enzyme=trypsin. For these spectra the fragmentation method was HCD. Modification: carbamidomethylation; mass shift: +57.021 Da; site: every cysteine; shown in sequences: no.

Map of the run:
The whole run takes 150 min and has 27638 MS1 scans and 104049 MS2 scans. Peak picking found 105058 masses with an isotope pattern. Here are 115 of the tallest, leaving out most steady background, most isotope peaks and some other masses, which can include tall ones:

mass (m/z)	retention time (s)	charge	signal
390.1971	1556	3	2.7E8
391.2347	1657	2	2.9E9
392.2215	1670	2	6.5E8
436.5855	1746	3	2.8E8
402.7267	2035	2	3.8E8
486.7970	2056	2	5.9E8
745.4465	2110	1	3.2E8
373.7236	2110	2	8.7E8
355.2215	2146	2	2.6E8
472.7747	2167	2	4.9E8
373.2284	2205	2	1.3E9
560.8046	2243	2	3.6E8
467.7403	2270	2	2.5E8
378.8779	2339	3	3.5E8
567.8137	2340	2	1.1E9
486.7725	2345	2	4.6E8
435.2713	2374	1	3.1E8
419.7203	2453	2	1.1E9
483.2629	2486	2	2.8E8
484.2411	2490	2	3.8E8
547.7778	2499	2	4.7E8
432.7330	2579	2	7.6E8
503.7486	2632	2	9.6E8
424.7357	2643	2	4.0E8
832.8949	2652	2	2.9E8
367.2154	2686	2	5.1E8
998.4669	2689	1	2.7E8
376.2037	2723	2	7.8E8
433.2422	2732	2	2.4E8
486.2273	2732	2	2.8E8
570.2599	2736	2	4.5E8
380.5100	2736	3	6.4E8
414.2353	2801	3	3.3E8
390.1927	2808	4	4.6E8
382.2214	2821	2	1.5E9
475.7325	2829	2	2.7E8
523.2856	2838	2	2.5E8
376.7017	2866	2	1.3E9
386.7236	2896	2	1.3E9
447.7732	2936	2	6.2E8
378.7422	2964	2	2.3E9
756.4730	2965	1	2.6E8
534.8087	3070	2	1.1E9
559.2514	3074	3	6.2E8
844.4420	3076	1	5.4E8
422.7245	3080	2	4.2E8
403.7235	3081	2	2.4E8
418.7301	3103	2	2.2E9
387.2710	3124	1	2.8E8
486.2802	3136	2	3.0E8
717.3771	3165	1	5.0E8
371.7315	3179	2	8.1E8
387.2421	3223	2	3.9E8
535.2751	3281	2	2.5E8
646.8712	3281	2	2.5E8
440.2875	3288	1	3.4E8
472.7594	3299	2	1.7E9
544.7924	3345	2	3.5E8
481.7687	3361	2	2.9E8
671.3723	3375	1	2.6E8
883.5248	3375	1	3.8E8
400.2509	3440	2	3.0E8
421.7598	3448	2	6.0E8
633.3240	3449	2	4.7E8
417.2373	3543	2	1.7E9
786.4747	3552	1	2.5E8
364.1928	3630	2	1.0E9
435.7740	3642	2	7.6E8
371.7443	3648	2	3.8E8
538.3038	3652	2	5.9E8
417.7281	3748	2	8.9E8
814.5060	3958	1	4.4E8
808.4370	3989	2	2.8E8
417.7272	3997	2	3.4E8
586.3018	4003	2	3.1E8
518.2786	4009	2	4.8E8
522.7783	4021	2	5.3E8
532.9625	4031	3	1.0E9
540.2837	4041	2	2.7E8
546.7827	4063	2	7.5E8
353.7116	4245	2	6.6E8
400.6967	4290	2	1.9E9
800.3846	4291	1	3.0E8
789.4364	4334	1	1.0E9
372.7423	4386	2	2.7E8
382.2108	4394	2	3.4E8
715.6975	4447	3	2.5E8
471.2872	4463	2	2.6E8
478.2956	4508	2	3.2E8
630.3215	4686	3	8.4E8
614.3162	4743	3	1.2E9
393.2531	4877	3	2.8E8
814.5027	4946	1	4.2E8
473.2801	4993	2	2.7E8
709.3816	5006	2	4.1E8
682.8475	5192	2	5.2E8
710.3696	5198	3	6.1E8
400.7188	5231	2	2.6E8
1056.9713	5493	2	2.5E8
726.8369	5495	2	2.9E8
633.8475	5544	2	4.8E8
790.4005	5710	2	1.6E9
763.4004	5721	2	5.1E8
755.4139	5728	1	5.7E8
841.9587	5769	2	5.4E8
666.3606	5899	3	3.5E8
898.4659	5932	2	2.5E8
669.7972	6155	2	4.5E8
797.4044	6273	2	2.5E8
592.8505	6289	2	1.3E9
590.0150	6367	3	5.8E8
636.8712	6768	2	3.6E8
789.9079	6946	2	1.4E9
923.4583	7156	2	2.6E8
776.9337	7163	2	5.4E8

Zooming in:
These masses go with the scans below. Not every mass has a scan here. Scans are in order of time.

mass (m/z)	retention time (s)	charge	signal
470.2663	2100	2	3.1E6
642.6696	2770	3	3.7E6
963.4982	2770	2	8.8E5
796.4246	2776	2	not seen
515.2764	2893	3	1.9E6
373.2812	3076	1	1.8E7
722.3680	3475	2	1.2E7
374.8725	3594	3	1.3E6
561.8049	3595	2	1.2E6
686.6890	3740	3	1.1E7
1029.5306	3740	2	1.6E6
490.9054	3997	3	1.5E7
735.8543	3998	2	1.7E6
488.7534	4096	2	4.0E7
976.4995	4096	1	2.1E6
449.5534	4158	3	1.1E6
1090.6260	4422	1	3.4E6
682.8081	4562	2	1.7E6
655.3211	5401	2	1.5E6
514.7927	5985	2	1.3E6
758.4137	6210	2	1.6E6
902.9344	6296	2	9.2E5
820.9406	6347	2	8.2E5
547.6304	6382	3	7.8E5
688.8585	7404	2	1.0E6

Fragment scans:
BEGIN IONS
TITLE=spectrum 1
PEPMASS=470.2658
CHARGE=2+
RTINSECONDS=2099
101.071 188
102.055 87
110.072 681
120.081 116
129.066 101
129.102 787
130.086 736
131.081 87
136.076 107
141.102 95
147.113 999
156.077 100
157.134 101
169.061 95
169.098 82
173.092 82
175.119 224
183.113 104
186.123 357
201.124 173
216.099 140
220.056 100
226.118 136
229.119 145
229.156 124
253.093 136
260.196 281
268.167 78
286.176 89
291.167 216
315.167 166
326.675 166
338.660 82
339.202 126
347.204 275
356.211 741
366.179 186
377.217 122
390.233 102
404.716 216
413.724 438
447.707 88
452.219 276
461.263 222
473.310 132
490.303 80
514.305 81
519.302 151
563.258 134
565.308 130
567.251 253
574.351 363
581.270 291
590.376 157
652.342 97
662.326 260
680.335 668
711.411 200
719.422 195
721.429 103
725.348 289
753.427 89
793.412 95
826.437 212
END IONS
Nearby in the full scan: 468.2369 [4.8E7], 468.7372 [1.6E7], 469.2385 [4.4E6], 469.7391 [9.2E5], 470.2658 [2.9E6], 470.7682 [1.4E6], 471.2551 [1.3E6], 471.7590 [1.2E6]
What it could be:
1) LDHTNVLK (prob. 99%)
Fragment annotation: 110.07 = imm(H), 129.10 = y1-H2O, 130.09 = y1-NH3, 147.11 = y1, 201.12 = a2, 216.10 = TN internal, 229.12 = b2, 253.09 = DH internal, 260.20 = y2, 315.17 = TNV internal, 347.20 = y6-H2O++, 356.21 = y6++, 366.18 = b3, 404.72 = y7-H2O++, 413.72 = y7++, 461.26 = prec-H2O++, 473.31 = y4, 563.26 = b5-H2O, 574.35 = y5, 581.27 = b5, 652.34 = a6, 662.33 = b6-H2O, 680.34 = b6, 711.41 = y6, 793.41 = b7, 826.44 = y7

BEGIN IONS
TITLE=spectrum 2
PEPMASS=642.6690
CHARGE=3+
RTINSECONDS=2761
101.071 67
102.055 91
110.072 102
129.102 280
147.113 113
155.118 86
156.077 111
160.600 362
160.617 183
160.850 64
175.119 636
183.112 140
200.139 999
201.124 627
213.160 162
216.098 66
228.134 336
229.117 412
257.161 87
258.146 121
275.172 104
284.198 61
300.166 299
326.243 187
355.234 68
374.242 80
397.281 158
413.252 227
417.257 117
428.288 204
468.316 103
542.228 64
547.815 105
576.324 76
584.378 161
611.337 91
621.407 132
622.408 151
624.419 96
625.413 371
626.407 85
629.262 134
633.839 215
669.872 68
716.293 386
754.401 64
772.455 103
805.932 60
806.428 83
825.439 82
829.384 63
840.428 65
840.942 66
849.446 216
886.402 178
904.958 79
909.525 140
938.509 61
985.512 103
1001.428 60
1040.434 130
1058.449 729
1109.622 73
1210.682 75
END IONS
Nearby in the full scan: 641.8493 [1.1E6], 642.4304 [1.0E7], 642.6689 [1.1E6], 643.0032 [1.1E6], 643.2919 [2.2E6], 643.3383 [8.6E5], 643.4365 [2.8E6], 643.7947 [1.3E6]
What it could be:
1) VESGSQQTSIHSTPIVQK (prob. 99%)
Fragment annotation: 101.07 = imm(Q), 102.06 = imm(E), 110.07 = imm(H), 129.10 = y1-H2O, 147.11 = y1, 201.12 = a2, 229.12 = b2, 257.16 = y2-H2O, 258.15 = y2-NH3, 275.17 = y2, 374.24 = y3, 584.38 = y5, 669.87 = y12++, 772.46 = y7, 805.93 = y15++, 806.43 = y15++ isotope, 840.43 = y16-H2O++, 840.94 = y16-NH3++, 849.45 = y16++, 886.40 = b9-H2O, 904.96 = y17-H2O++, 909.53 = y8, 1109.62 = y10, 1210.68 = y11

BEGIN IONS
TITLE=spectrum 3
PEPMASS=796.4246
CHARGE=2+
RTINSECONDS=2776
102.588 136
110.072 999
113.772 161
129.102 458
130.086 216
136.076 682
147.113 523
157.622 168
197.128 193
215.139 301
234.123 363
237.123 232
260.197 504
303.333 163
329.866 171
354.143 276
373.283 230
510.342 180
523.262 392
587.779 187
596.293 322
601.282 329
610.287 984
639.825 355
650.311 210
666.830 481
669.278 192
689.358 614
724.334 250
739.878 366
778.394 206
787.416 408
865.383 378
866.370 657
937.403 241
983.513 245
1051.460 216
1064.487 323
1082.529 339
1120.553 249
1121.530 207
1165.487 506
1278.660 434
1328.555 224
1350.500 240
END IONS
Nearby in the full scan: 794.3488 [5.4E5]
What it could be:
1) ITVGTHEENTHLIK (prob. 99%)
Fragment annotation: 110.07 = imm(H), 129.10 = y1-H2O, 130.09 = y1-NH3, 147.11 = y1, 197.13 = b2-H2O, 215.14 = b2, 260.20 = y2, 373.28 = y3, 510.34 = y4, 601.28 = b11-H2O++, 610.29 = b11++, 639.83 = y11++, 666.83 = b12++, 689.36 = y12++, 739.88 = y13++, 787.42 = prec-H2O++, 983.51 = y8, 1064.49 = b10-H2O

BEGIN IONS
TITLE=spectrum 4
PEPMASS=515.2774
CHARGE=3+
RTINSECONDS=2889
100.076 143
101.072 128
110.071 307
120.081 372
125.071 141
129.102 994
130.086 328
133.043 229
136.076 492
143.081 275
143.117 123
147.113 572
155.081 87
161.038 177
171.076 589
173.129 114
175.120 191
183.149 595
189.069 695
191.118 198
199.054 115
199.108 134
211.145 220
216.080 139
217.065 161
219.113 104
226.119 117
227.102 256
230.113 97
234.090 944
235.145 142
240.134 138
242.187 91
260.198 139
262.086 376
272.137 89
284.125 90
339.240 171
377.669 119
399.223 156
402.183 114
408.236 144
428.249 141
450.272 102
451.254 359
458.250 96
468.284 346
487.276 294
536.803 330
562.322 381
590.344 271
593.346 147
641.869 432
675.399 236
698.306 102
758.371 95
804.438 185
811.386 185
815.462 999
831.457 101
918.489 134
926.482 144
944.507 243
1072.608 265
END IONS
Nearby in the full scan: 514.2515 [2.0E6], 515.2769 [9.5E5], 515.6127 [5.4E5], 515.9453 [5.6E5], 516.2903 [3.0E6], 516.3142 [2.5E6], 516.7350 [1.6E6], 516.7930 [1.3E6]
What it could be:
1) CTPIKEPQSGSVIK (prob. 99%)
Fragment annotation: 101.07 = imm(Q), 129.10 = y1-H2O, 130.09 = y1-NH3, 133.04 = a1, 147.11 = y1, 234.09 = a2, 242.19 = y2-H2O, 260.20 = y2, 262.09 = b2, 339.24 = PIK internal, 408.24 = y8++, 428.25 = y12+++, 468.28 = PIKE internal, 536.80 = y10++, 590.34 = y6, 593.35 = y11++, 641.87 = y12++, 815.46 = y8, 944.51 = y9, 1072.61 = y10

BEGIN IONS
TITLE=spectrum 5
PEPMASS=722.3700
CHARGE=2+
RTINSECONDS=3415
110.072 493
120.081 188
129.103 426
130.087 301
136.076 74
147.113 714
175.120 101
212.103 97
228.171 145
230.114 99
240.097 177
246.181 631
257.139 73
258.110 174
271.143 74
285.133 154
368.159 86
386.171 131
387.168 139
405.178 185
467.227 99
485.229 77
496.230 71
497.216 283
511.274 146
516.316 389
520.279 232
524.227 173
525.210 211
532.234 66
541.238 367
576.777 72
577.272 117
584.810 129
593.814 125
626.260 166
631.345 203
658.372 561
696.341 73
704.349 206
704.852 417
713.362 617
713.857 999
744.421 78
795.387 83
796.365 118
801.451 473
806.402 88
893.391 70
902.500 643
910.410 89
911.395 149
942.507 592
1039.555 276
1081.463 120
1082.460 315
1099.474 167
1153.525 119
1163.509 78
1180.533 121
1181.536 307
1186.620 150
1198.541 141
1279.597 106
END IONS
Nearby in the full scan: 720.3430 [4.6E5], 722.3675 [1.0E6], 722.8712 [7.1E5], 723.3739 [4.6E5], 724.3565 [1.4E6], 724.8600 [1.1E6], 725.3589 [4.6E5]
What it could be:
1) QEFHTGIDNGVVK (prob. 99%)
Fragment annotation: 110.07 = imm(H), 120.08 = imm(F), 129.10 = y1-H2O, 130.09 = y1-NH3, 147.11 = y1, 228.17 = y2-H2O, 230.11 = a2, 240.10 = b2-H2O, 246.18 = y2, 257.14 = FH-CO internal, 258.11 = b2, 285.13 = FH internal, 386.17 = DNGV internal, 387.17 = b3-H2O, 405.18 = b3, 511.27 = y10-H2O++, 516.32 = y5, 520.28 = y10++, 524.23 = b4-H2O, 525.21 = b4-NH3, 541.24 = b10-H2O++, 584.81 = y11-H2O++, 593.81 = y11++, 626.26 = b5-NH3, 631.35 = y6, 713.36 = prec-H2O++, 713.86 = prec-NH3++, 744.42 = y7, 795.39 = b7-H2O, 796.37 = b7-NH3, 801.45 = y8, 902.50 = y9, 910.41 = b8-H2O, 911.40 = b8-NH3, 1039.56 = y10, 1081.46 = b10-H2O, 1082.46 = b10-NH3, 1099.47 = b10, 1180.53 = b11-H2O, 1181.54 = b11-NH3, 1186.62 = y11, 1198.54 = b11, 1279.60 = b12-H2O

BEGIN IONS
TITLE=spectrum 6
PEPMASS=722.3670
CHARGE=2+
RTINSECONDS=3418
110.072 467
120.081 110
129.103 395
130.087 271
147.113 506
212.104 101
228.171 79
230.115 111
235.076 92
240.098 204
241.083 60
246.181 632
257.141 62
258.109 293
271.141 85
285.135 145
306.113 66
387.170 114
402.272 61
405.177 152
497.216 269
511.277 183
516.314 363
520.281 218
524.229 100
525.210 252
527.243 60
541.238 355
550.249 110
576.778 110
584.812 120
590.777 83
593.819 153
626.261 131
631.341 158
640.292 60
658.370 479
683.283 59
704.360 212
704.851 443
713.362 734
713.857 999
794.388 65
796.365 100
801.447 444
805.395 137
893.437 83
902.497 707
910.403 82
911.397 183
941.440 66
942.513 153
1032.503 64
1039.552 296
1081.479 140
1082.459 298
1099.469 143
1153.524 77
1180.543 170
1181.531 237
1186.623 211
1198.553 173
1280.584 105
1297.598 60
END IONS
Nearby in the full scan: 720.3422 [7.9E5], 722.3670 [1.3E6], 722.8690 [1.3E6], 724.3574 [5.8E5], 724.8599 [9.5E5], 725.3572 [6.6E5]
Same precursor as scan 5 and at about the same time. Recurring here: that scan's y5, y6, y8, y9, y10, y10++, y11 and y11++.
What it could be:
1) QEFHTGIDNGVVK (prob. 99%)
Fragment annotation: 110.07 = imm(H), 120.08 = imm(F), 129.10 = y1-H2O, 130.09 = y1-NH3, 147.11 = y1, 228.17 = y2-H2O, 230.12 = a2, 240.10 = b2-H2O, 241.08 = b2-NH3, 246.18 = y2, 257.14 = FH-CO internal, 258.11 = b2, 271.14 = NGV internal, 285.14 = FH internal, 387.17 = b3-H2O, 402.27 = y4, 405.18 = b3, 511.28 = y10-H2O++, 516.31 = y5, 520.28 = y10++, 524.23 = b4-H2O, 525.21 = b4-NH3, 541.24 = b10-H2O++, 550.25 = b10++, 584.81 = y11-H2O++, 590.78 = b11-H2O++, 593.82 = y11++, 626.26 = b5-NH3, 631.34 = y6, 683.28 = b6-NH3, 713.36 = prec-H2O++, 713.86 = prec-NH3++, 796.37 = b7-NH3, 801.45 = y8, 902.50 = y9, 910.40 = b8-H2O, 911.40 = b8-NH3, 1039.55 = y10, 1081.48 = b10-H2O, 1082.46 = b10-NH3, 1099.47 = b10, 1180.54 = b11-H2O, 1181.53 = b11-NH3, 1186.62 = y11, 1198.55 = b11, 1280.58 = b12-NH3

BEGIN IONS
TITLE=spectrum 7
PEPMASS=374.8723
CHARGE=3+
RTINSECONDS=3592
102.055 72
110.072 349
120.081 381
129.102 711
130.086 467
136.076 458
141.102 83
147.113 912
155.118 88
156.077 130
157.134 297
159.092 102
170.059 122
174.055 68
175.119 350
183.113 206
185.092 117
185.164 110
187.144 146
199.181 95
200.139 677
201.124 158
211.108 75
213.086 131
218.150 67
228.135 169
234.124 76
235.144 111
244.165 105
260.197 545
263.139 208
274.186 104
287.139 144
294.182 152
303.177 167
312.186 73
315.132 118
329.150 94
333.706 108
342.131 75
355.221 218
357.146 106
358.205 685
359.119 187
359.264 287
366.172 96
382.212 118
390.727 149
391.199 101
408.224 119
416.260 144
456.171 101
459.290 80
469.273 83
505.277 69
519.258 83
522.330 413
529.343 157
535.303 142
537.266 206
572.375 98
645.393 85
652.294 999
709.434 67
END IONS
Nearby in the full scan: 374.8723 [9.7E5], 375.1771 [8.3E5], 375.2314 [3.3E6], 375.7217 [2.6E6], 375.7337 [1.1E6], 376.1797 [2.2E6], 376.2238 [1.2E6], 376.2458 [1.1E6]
What it could be:
1) NDLNHLLQR (prob. 90%)
Fragment annotation: 110.07 = imm(H), 175.12 = y1, 303.18 = y2, 333.71 = y5++, 382.21 = y6-NH3++, 390.73 = y6++, 416.26 = y3, 529.34 = y4

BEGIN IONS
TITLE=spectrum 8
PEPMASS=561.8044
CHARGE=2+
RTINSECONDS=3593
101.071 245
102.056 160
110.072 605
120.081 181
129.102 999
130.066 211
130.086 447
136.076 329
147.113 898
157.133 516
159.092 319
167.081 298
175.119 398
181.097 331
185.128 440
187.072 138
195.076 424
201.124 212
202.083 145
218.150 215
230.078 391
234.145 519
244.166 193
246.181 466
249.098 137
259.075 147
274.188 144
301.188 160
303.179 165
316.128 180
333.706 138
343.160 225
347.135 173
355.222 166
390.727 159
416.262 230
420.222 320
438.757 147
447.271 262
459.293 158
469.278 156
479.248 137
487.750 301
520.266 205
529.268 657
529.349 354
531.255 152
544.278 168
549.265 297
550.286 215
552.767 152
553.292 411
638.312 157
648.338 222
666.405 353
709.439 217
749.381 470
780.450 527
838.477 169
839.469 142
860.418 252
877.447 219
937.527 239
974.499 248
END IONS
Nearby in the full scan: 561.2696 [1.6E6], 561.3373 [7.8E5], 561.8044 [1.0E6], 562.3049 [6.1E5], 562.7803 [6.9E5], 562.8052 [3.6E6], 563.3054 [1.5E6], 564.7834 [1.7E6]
Same neutral mass as scan 7, at another charge and at about the same time. Recurring here: that scan's y1, y2, y3, y4, y5++ and y6++.
What it could be:
1) NDLNHLLQR (prob. 99%)
Fragment annotation: 101.07 = imm(Q), 110.07 = imm(H), 175.12 = y1, 202.08 = a2, 230.08 = b2, 303.18 = y2, 333.71 = y5++, 343.16 = b3, 390.73 = y6++, 416.26 = y3, 438.76 = y7-NH3++, 447.27 = y7++, 529.35 = y4, 553.29 = prec-NH3++, 666.41 = y5, 780.45 = y6

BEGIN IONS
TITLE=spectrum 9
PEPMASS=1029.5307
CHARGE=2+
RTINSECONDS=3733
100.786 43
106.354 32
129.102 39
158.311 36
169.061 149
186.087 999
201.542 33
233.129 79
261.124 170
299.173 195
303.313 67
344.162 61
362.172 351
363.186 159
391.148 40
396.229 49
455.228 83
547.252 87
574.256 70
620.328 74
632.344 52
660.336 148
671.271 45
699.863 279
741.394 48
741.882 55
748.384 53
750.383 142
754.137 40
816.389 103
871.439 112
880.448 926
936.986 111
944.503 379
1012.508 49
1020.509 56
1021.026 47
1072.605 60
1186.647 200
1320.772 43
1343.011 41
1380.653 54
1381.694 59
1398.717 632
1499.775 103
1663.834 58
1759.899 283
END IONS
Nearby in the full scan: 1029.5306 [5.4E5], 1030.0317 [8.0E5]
What it could be:
1) GQIPYTPDNKPVQGSISEK (prob. 99%)
Fragment annotation: 129.10 = y1-H2O, 169.06 = b2-NH3, 186.09 = b2, 233.13 = PY-CO internal, 261.12 = PY internal, 299.17 = b3, 344.16 = PYT-H2O internal, 362.17 = PYT internal, 363.19 = y3, 396.23 = b4, 455.23 = PDNK internal, 620.33 = y6, 632.34 = a6, 660.34 = b6, 699.86 = y13++, 741.39 = y14-H2O++, 741.88 = y14-NH3++, 748.38 = y7, 750.38 = y14++, 871.44 = y16-H2O++, 880.45 = y16++, 936.99 = y17++, 944.50 = y9, 1020.51 = prec-H2O++, 1021.03 = prec-NH3++, 1072.61 = y10, 1186.65 = y11, 1381.69 = y13-NH3, 1398.72 = y13, 1499.78 = y14, 1759.90 = y16

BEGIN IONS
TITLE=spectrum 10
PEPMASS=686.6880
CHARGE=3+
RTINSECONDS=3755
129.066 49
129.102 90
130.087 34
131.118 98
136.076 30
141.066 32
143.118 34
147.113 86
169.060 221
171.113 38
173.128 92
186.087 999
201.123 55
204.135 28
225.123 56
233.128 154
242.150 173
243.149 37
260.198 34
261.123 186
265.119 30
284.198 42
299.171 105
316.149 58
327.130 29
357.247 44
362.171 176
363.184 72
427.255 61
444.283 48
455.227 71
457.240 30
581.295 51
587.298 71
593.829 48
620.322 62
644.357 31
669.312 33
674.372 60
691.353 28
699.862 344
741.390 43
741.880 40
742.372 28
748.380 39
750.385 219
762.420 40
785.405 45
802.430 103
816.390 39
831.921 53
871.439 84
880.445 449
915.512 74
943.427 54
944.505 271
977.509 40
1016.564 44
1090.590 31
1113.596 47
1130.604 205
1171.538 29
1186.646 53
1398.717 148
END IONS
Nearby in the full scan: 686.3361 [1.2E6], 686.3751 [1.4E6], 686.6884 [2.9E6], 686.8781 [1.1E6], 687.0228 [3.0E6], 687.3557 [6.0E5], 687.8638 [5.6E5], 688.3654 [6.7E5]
The same neutral mass as scan 9, in a different charge state and at about the same time. Recurring here: scan 9's y6, y7, y9, y11, y13, y13++, y14++ and y16++.
What it could be:
1) GQIPYTPDNKPVQGSISEK (prob. 99%)
Fragment annotation: 129.10 = y1-H2O, 130.09 = y1-NH3, 136.08 = imm(Y), 147.11 = y1, 169.06 = b2-NH3, 173.13 = SI-CO internal, 186.09 = b2, 201.12 = SI internal, 233.13 = PY-CO internal, 242.15 = QI internal, 261.12 = PY internal, 265.12 = YT internal, 299.17 = b3, 327.13 = PDN internal, 362.17 = PYT internal, 363.18 = y3, 455.23 = PDNK internal, 587.30 = y16+++, 593.83 = y11++, 620.32 = y6, 691.35 = y13-NH3++, 699.86 = y13++, 741.39 = y14-H2O++, 741.88 = y14-NH3++, 748.38 = y7, 750.39 = y14++, 831.92 = y15++, 871.44 = y16-H2O++, 880.45 = y16++, 944.51 = y9, 1186.65 = y11, 1398.72 = y13

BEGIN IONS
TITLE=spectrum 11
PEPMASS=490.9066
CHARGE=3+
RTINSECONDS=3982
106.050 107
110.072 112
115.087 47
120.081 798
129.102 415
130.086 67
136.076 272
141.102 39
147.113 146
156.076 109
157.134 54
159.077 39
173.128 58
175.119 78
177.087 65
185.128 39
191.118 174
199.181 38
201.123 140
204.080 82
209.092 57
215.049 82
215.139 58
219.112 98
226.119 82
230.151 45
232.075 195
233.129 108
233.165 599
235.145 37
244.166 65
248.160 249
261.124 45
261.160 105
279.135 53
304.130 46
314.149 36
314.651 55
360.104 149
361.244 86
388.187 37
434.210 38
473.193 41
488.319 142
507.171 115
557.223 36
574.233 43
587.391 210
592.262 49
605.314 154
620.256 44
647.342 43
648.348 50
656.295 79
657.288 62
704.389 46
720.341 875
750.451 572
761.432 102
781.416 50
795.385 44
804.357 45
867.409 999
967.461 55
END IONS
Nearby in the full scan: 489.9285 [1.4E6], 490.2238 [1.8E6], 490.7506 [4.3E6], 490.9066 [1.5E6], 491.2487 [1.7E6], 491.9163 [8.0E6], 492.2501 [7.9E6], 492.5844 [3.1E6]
What it could be:
1) TVFQQDFTDIEK (prob. 20%)
2) DKPYFDAEHVIH (prob. 15%)
Fragment annotation (top candidate): 120.08 = imm(F), 129.10 = y1-H2O, 130.09 = y1-NH3, 147.11 = y1, 173.13 = a2, 201.12 = b2, 434.21 = y7++, 605.31 = y5, 867.41 = y7, 967.46 = b8

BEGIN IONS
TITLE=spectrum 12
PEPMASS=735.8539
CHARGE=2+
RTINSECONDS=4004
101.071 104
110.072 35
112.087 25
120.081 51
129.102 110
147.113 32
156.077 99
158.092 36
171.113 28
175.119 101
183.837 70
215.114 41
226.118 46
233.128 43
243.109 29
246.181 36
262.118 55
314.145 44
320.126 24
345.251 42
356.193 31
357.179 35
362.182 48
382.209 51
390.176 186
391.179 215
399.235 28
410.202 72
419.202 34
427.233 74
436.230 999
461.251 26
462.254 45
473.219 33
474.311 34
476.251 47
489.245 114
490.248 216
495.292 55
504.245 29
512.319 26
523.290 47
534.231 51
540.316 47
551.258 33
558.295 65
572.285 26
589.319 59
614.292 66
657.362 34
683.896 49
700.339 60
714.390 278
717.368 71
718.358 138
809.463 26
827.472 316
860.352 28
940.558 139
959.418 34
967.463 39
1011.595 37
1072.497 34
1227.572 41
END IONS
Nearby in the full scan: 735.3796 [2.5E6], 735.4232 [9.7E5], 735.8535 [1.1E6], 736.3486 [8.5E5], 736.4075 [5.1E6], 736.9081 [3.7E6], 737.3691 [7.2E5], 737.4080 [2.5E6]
What it could be:
1) DKPYFDAEHVIH (prob. 30%)
Fragment annotation: 110.07 = imm(H), 120.08 = imm(F), 156.08 = y1, 226.12 = b2-H2O, 476.25 = a4, 504.25 = b4, 614.29 = y10++, 967.46 = y8, 1227.57 = y10

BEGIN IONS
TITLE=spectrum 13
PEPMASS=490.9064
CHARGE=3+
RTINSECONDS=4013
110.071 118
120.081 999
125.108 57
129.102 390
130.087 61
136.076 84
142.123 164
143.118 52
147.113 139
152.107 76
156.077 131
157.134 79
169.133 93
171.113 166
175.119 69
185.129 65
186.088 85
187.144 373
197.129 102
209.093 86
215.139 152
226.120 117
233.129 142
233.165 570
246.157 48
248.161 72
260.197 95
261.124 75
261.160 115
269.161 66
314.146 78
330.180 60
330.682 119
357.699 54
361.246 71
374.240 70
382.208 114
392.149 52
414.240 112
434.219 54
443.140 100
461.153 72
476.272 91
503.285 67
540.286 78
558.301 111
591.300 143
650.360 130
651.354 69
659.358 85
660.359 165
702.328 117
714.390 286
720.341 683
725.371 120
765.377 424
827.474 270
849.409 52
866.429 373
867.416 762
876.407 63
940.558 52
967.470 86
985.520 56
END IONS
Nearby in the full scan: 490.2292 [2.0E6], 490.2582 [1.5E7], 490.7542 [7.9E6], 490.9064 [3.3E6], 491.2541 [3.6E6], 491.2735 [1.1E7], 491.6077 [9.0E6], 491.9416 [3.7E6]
What it could be:
1) DKPYFDAEHVIH (prob. 25%)
Fragment annotation: 110.07 = imm(H), 120.08 = imm(F), 136.08 = imm(Y), 156.08 = y1, 226.12 = b2-H2O, 269.16 = y2, 967.47 = y8

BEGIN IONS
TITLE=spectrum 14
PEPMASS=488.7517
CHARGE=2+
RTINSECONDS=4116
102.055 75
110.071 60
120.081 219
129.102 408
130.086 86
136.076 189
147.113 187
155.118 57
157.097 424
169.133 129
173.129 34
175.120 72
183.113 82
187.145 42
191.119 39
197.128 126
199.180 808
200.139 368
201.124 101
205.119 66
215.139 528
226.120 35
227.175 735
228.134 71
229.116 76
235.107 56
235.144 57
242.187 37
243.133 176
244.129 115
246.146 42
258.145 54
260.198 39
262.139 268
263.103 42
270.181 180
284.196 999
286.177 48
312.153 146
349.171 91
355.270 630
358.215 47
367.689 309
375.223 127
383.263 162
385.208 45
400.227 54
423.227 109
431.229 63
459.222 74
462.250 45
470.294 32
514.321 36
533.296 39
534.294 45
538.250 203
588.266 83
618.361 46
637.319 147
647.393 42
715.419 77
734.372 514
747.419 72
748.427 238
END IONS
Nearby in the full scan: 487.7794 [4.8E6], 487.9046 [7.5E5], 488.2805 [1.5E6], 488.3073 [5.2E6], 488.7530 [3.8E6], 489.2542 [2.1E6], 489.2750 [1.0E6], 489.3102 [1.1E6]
What it could be:
1) LEPVDFEK (prob. 99%)
Fragment annotation: 102.06 = imm(E), 120.08 = imm(F), 129.10 = y1-H2O, 130.09 = y1-NH3, 147.11 = y1, 215.14 = a2, 243.13 = b2, 258.15 = y2-H2O, 312.15 = PVD internal, 367.69 = y6++, 423.23 = y3, 459.22 = PVDF internal, 538.25 = y4, 588.27 = PVDFE internal, 637.32 = y5, 734.37 = y6

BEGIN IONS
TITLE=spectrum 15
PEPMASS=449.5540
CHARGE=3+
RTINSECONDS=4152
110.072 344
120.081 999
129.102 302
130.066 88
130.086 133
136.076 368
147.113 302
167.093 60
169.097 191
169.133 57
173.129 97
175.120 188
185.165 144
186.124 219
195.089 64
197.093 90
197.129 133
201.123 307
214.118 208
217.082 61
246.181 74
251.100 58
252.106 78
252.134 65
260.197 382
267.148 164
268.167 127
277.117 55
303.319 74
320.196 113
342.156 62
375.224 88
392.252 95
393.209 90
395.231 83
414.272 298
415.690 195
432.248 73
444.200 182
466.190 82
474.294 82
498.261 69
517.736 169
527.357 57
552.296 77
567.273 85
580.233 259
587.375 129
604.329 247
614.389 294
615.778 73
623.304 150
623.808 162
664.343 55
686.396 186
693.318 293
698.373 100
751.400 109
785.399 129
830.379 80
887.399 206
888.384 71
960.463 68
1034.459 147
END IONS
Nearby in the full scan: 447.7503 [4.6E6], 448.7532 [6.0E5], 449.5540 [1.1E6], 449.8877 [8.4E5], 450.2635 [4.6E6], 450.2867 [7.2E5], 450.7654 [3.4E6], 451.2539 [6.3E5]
What it could be:
1) VNVFGHINMCR (prob. 99%)
Fragment annotation: 110.07 = imm(H), 120.08 = imm(F), 175.12 = y1, 186.12 = a2, 197.09 = b2-NH3, 214.12 = b2, 342.16 = FGH internal, 415.69 = y6++, 444.20 = y7++, 466.19 = y3, 517.74 = y8++, 567.27 = y9++, 580.23 = y4, 615.78 = y10-NH3++, 693.32 = y5, 830.38 = y6, 887.40 = y7, 1034.46 = y8

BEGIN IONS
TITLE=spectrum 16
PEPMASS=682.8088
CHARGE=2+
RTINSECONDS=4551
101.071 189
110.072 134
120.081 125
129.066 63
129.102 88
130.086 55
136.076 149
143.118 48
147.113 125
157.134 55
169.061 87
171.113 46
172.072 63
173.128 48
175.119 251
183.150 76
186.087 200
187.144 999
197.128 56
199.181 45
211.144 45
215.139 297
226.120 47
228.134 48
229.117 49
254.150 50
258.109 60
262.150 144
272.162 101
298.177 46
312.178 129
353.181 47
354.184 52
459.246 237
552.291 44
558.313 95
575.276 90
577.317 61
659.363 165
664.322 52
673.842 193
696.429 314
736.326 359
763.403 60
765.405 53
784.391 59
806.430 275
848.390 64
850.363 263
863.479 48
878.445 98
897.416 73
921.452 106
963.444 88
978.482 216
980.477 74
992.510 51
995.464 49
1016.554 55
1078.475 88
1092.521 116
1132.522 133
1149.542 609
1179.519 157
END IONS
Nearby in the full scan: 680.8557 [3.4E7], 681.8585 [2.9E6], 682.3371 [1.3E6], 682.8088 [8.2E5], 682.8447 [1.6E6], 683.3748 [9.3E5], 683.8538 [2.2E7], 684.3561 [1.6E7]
What it could be:
1) GQTDINPFDDSR (prob. 99%)
Fragment annotation: 101.07 = imm(Q), 120.08 = imm(F), 169.06 = b2-NH3, 175.12 = y1, 186.09 = b2, 262.15 = y2, 736.33 = y6, 850.36 = y7, 963.44 = y8, 1078.48 = y9, 1179.52 = y10

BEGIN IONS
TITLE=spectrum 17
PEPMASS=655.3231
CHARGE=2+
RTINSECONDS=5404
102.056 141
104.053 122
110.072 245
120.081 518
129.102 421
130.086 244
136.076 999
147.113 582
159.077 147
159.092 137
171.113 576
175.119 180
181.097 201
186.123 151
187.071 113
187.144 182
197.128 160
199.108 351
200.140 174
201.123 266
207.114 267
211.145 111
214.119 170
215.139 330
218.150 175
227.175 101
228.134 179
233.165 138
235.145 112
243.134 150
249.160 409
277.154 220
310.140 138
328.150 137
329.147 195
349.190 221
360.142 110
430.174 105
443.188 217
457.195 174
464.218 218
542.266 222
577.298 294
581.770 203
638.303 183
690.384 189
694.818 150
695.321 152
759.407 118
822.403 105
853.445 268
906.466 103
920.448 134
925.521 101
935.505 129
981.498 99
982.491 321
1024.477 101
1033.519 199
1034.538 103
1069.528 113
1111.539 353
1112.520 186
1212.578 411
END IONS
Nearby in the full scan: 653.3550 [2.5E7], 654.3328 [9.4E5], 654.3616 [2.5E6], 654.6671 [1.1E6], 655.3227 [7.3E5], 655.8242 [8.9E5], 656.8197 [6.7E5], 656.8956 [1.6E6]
What it could be:
1) PTEEYLLDMAK (prob. 99%)
Fragment annotation: 102.06 = imm(E), 104.05 = imm(M), 129.10 = y1-H2O, 130.09 = y1-NH3, 136.08 = imm(Y), 147.11 = y1, 171.11 = a2, 181.10 = b2-H2O, 199.11 = b2, 200.14 = y2-H2O, 201.12 = y2-NH3, 218.15 = y2, 227.18 = LL internal, 249.16 = YL-CO internal, 277.15 = YL internal, 310.14 = b3-H2O, 328.15 = b3, 349.19 = y3, 360.14 = TEE internal, 457.20 = b4, 464.22 = y4, 577.30 = y5, 690.38 = y6, 853.45 = y7, 982.49 = y8, 1111.54 = y9, 1212.58 = y10

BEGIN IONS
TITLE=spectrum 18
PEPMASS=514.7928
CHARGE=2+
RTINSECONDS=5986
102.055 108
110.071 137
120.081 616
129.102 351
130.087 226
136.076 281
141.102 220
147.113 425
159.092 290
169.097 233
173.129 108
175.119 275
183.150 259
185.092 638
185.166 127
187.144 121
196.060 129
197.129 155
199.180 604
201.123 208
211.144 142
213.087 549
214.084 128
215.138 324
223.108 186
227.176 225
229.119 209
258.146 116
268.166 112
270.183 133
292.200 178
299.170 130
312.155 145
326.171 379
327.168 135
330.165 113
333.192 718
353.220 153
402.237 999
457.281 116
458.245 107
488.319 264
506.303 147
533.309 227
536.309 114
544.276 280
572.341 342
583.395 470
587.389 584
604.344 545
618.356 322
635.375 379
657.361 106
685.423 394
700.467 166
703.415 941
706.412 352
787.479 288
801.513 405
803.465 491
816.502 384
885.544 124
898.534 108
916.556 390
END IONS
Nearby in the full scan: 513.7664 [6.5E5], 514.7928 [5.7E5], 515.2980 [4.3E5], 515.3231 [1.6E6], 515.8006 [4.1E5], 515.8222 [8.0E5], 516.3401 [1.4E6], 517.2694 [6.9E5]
What it could be:
1) DPIVASIWK (prob. 99%)
Fragment annotation: 129.10 = y1-H2O, 130.09 = y1-NH3, 147.11 = y1, 159.09 = imm(W), 185.09 = a2, 213.09 = b2, 258.15 = VAS internal, 326.17 = b3, 333.19 = y2, 457.28 = y8++, 533.31 = y4, 604.34 = y5, 703.42 = y6, 816.50 = y7
Probably mixed in: LLPAVEFIK [z=2] - 227.18 = b2, 536.31 = y4, 635.38 = y5, 706.41 = y6, 803.47 = y7, 916.56 = y8

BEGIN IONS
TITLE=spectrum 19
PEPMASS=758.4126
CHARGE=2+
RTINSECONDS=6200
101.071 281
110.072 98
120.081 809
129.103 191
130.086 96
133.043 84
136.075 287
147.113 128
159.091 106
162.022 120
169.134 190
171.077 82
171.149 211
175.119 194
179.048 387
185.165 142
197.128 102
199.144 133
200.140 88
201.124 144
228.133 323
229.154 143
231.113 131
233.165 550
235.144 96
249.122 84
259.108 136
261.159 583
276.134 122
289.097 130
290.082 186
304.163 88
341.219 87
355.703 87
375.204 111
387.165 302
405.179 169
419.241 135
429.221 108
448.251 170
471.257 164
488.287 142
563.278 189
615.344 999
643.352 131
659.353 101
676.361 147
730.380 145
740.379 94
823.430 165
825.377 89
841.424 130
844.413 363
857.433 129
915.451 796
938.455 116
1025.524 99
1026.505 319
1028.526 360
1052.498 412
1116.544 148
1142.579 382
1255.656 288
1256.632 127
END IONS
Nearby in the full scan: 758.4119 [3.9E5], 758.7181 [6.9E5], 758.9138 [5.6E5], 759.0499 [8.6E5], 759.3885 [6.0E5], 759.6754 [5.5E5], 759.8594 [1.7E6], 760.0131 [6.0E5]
What it could be:
1) LFLNLANDPTIER (prob. 99%)
Fragment annotation: 120.08 = imm(F), 175.12 = y1, 200.14 = LN-CO internal, 228.13 = LN internal, 233.17 = a2, 261.16 = b2, 304.16 = y2, 341.22 = LNL internal, 375.20 = FLN internal, 471.26 = b4-NH3, 488.29 = b4, 563.28 = y10-NH3++, 615.34 = y5, 730.38 = y6, 844.41 = y7, 915.45 = y8, 1028.53 = y9, 1142.58 = y10, 1255.66 = y11

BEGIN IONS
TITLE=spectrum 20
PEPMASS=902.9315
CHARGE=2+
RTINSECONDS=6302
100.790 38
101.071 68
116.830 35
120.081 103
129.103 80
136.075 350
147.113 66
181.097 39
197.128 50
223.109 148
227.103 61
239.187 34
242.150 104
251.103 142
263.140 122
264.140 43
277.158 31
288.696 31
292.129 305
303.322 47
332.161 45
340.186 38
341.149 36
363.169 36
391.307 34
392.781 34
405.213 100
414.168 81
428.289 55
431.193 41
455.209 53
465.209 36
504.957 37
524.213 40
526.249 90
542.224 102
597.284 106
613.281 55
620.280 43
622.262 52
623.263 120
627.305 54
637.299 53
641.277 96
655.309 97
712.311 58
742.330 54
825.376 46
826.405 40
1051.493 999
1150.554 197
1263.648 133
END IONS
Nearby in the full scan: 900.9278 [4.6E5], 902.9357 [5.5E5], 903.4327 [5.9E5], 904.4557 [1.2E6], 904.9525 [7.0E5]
What it could be:
1) SYYQLVPEIDADTYK (prob. 99%)
Fragment annotation: 101.07 = imm(Q), 129.10 = y1-H2O, 136.08 = imm(Y), 147.11 = y1, 197.13 = VP internal, 223.11 = a2, 227.10 = PE internal, 242.15 = QL internal, 251.10 = b2, 292.13 = YQ internal, 340.19 = PEI internal, 405.21 = YQL internal, 414.17 = b3, 524.21 = b4-H2O, 526.25 = y4, 542.22 = b4, 597.28 = y5, 637.30 = b5-H2O, 641.28 = PEIDAD internal, 655.31 = b5, 712.31 = y6, 1051.49 = y9, 1150.55 = y10, 1263.65 = y11

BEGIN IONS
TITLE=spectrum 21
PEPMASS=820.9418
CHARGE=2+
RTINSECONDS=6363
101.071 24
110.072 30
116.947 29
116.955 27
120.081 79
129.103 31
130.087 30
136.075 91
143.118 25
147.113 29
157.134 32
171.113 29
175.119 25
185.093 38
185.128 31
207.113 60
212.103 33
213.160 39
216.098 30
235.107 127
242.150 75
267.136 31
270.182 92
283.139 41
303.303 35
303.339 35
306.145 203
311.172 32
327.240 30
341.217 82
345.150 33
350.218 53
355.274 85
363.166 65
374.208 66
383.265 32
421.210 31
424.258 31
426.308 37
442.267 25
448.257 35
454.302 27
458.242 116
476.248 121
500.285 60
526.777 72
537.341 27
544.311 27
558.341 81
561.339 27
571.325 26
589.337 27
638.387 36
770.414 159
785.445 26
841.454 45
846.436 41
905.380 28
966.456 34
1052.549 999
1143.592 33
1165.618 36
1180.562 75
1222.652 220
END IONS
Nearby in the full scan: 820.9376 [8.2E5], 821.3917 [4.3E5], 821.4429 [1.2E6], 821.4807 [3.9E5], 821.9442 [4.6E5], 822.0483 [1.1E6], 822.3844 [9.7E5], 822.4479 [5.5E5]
What it could be:
1) SFAIGLPNAPDLQAAR (prob. 99%)
Fragment annotation: 101.07 = imm(Q), 120.08 = imm(F), 143.12 = IG-CO internal, 157.13 = AI-CO internal, 171.11 = IG internal, 175.12 = y1, 185.13 = AI internal, 207.11 = a2, 212.10 = PN internal, 235.11 = b2, 242.15 = LQ internal, 283.14 = PNA internal, 306.15 = b3, 448.26 = a5, 458.24 = b5-H2O, 476.25 = b5, 526.78 = y10++, 558.34 = y5, 561.34 = a6, 571.33 = b6-H2O, 589.34 = b6, 770.41 = y7, 841.45 = y8, 1052.55 = y10, 1222.65 = y12

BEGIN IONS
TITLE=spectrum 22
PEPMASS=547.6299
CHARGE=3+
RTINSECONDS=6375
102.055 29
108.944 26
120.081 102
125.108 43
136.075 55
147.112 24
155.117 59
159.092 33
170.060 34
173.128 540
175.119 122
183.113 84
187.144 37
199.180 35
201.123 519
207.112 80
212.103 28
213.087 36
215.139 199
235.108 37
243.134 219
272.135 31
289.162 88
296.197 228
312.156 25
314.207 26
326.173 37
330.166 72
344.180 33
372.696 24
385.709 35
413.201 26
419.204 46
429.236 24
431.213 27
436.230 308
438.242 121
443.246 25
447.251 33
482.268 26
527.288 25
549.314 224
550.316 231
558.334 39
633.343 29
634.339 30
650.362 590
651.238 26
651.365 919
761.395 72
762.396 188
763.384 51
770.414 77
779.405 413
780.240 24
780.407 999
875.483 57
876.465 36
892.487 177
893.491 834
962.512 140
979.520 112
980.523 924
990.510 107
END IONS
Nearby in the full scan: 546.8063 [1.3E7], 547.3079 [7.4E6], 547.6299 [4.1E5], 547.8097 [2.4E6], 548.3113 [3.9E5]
What it could be: none found

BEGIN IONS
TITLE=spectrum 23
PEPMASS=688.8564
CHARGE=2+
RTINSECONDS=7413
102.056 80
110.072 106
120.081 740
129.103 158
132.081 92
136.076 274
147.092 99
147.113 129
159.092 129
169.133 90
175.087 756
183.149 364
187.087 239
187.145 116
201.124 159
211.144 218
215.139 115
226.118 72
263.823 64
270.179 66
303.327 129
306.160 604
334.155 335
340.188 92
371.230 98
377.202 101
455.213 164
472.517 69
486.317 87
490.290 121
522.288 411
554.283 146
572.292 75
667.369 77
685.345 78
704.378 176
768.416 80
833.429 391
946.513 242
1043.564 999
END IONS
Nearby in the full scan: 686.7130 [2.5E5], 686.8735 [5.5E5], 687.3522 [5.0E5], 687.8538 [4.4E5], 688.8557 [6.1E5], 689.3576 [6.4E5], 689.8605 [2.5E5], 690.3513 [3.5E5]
What it could be:
1) FWPLEDVLTEK (prob. 99%)
Fragment annotation: 102.06 = imm(E), 120.08 = imm(F), 129.10 = y1-H2O, 147.11 = y1, 159.09 = imm(W), 183.15 = PL-CO internal, 187.15 = LT-CO internal, 211.14 = PL internal, 215.14 = LT internal, 306.16 = a2, 334.16 = b2, 340.19 = PLE internal, 377.20 = y3, 455.21 = PLED internal, 490.29 = y4, 522.29 = y9++, 554.28 = PLEDV internal, 667.37 = PLEDVL internal, 704.38 = y6, 833.43 = y7, 946.51 = y8, 1043.56 = y9

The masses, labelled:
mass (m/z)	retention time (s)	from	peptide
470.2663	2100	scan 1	LDHTNVLK
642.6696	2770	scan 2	VESGSQQTSIHSTPIVQK
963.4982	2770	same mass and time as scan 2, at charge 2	VESGSQQTSIHSTPIVQK
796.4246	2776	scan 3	ITVGTHEENTHLIK
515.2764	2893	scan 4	CTPIKEPQSGSVIK
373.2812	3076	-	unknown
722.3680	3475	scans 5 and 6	QEFHTGIDNGVVK
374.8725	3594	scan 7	NDLNHLLQR
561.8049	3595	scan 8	NDLNHLLQR
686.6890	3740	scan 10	GQIPYTPDNKPVQGSISEK
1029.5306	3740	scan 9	GQIPYTPDNKPVQGSISEK
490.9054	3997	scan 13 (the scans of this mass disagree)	DKPYFDAEHVIH (only a guess)
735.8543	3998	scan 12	DKPYFDAEHVIH (only a guess)
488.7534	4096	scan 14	LEPVDFEK
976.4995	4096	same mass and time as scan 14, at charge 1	LEPVDFEK
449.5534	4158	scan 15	VNVFGHINMCR
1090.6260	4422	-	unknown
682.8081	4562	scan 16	GQTDINPFDDSR
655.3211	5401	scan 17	PTEEYLLDMAK
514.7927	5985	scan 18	DPIVASIWK
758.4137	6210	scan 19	LFLNLANDPTIER
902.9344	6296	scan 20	SYYQLVPEIDADTYK
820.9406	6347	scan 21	SFAIGLPNAPDLQAAR
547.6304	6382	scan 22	unknown
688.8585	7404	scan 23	FWPLEDVLTEK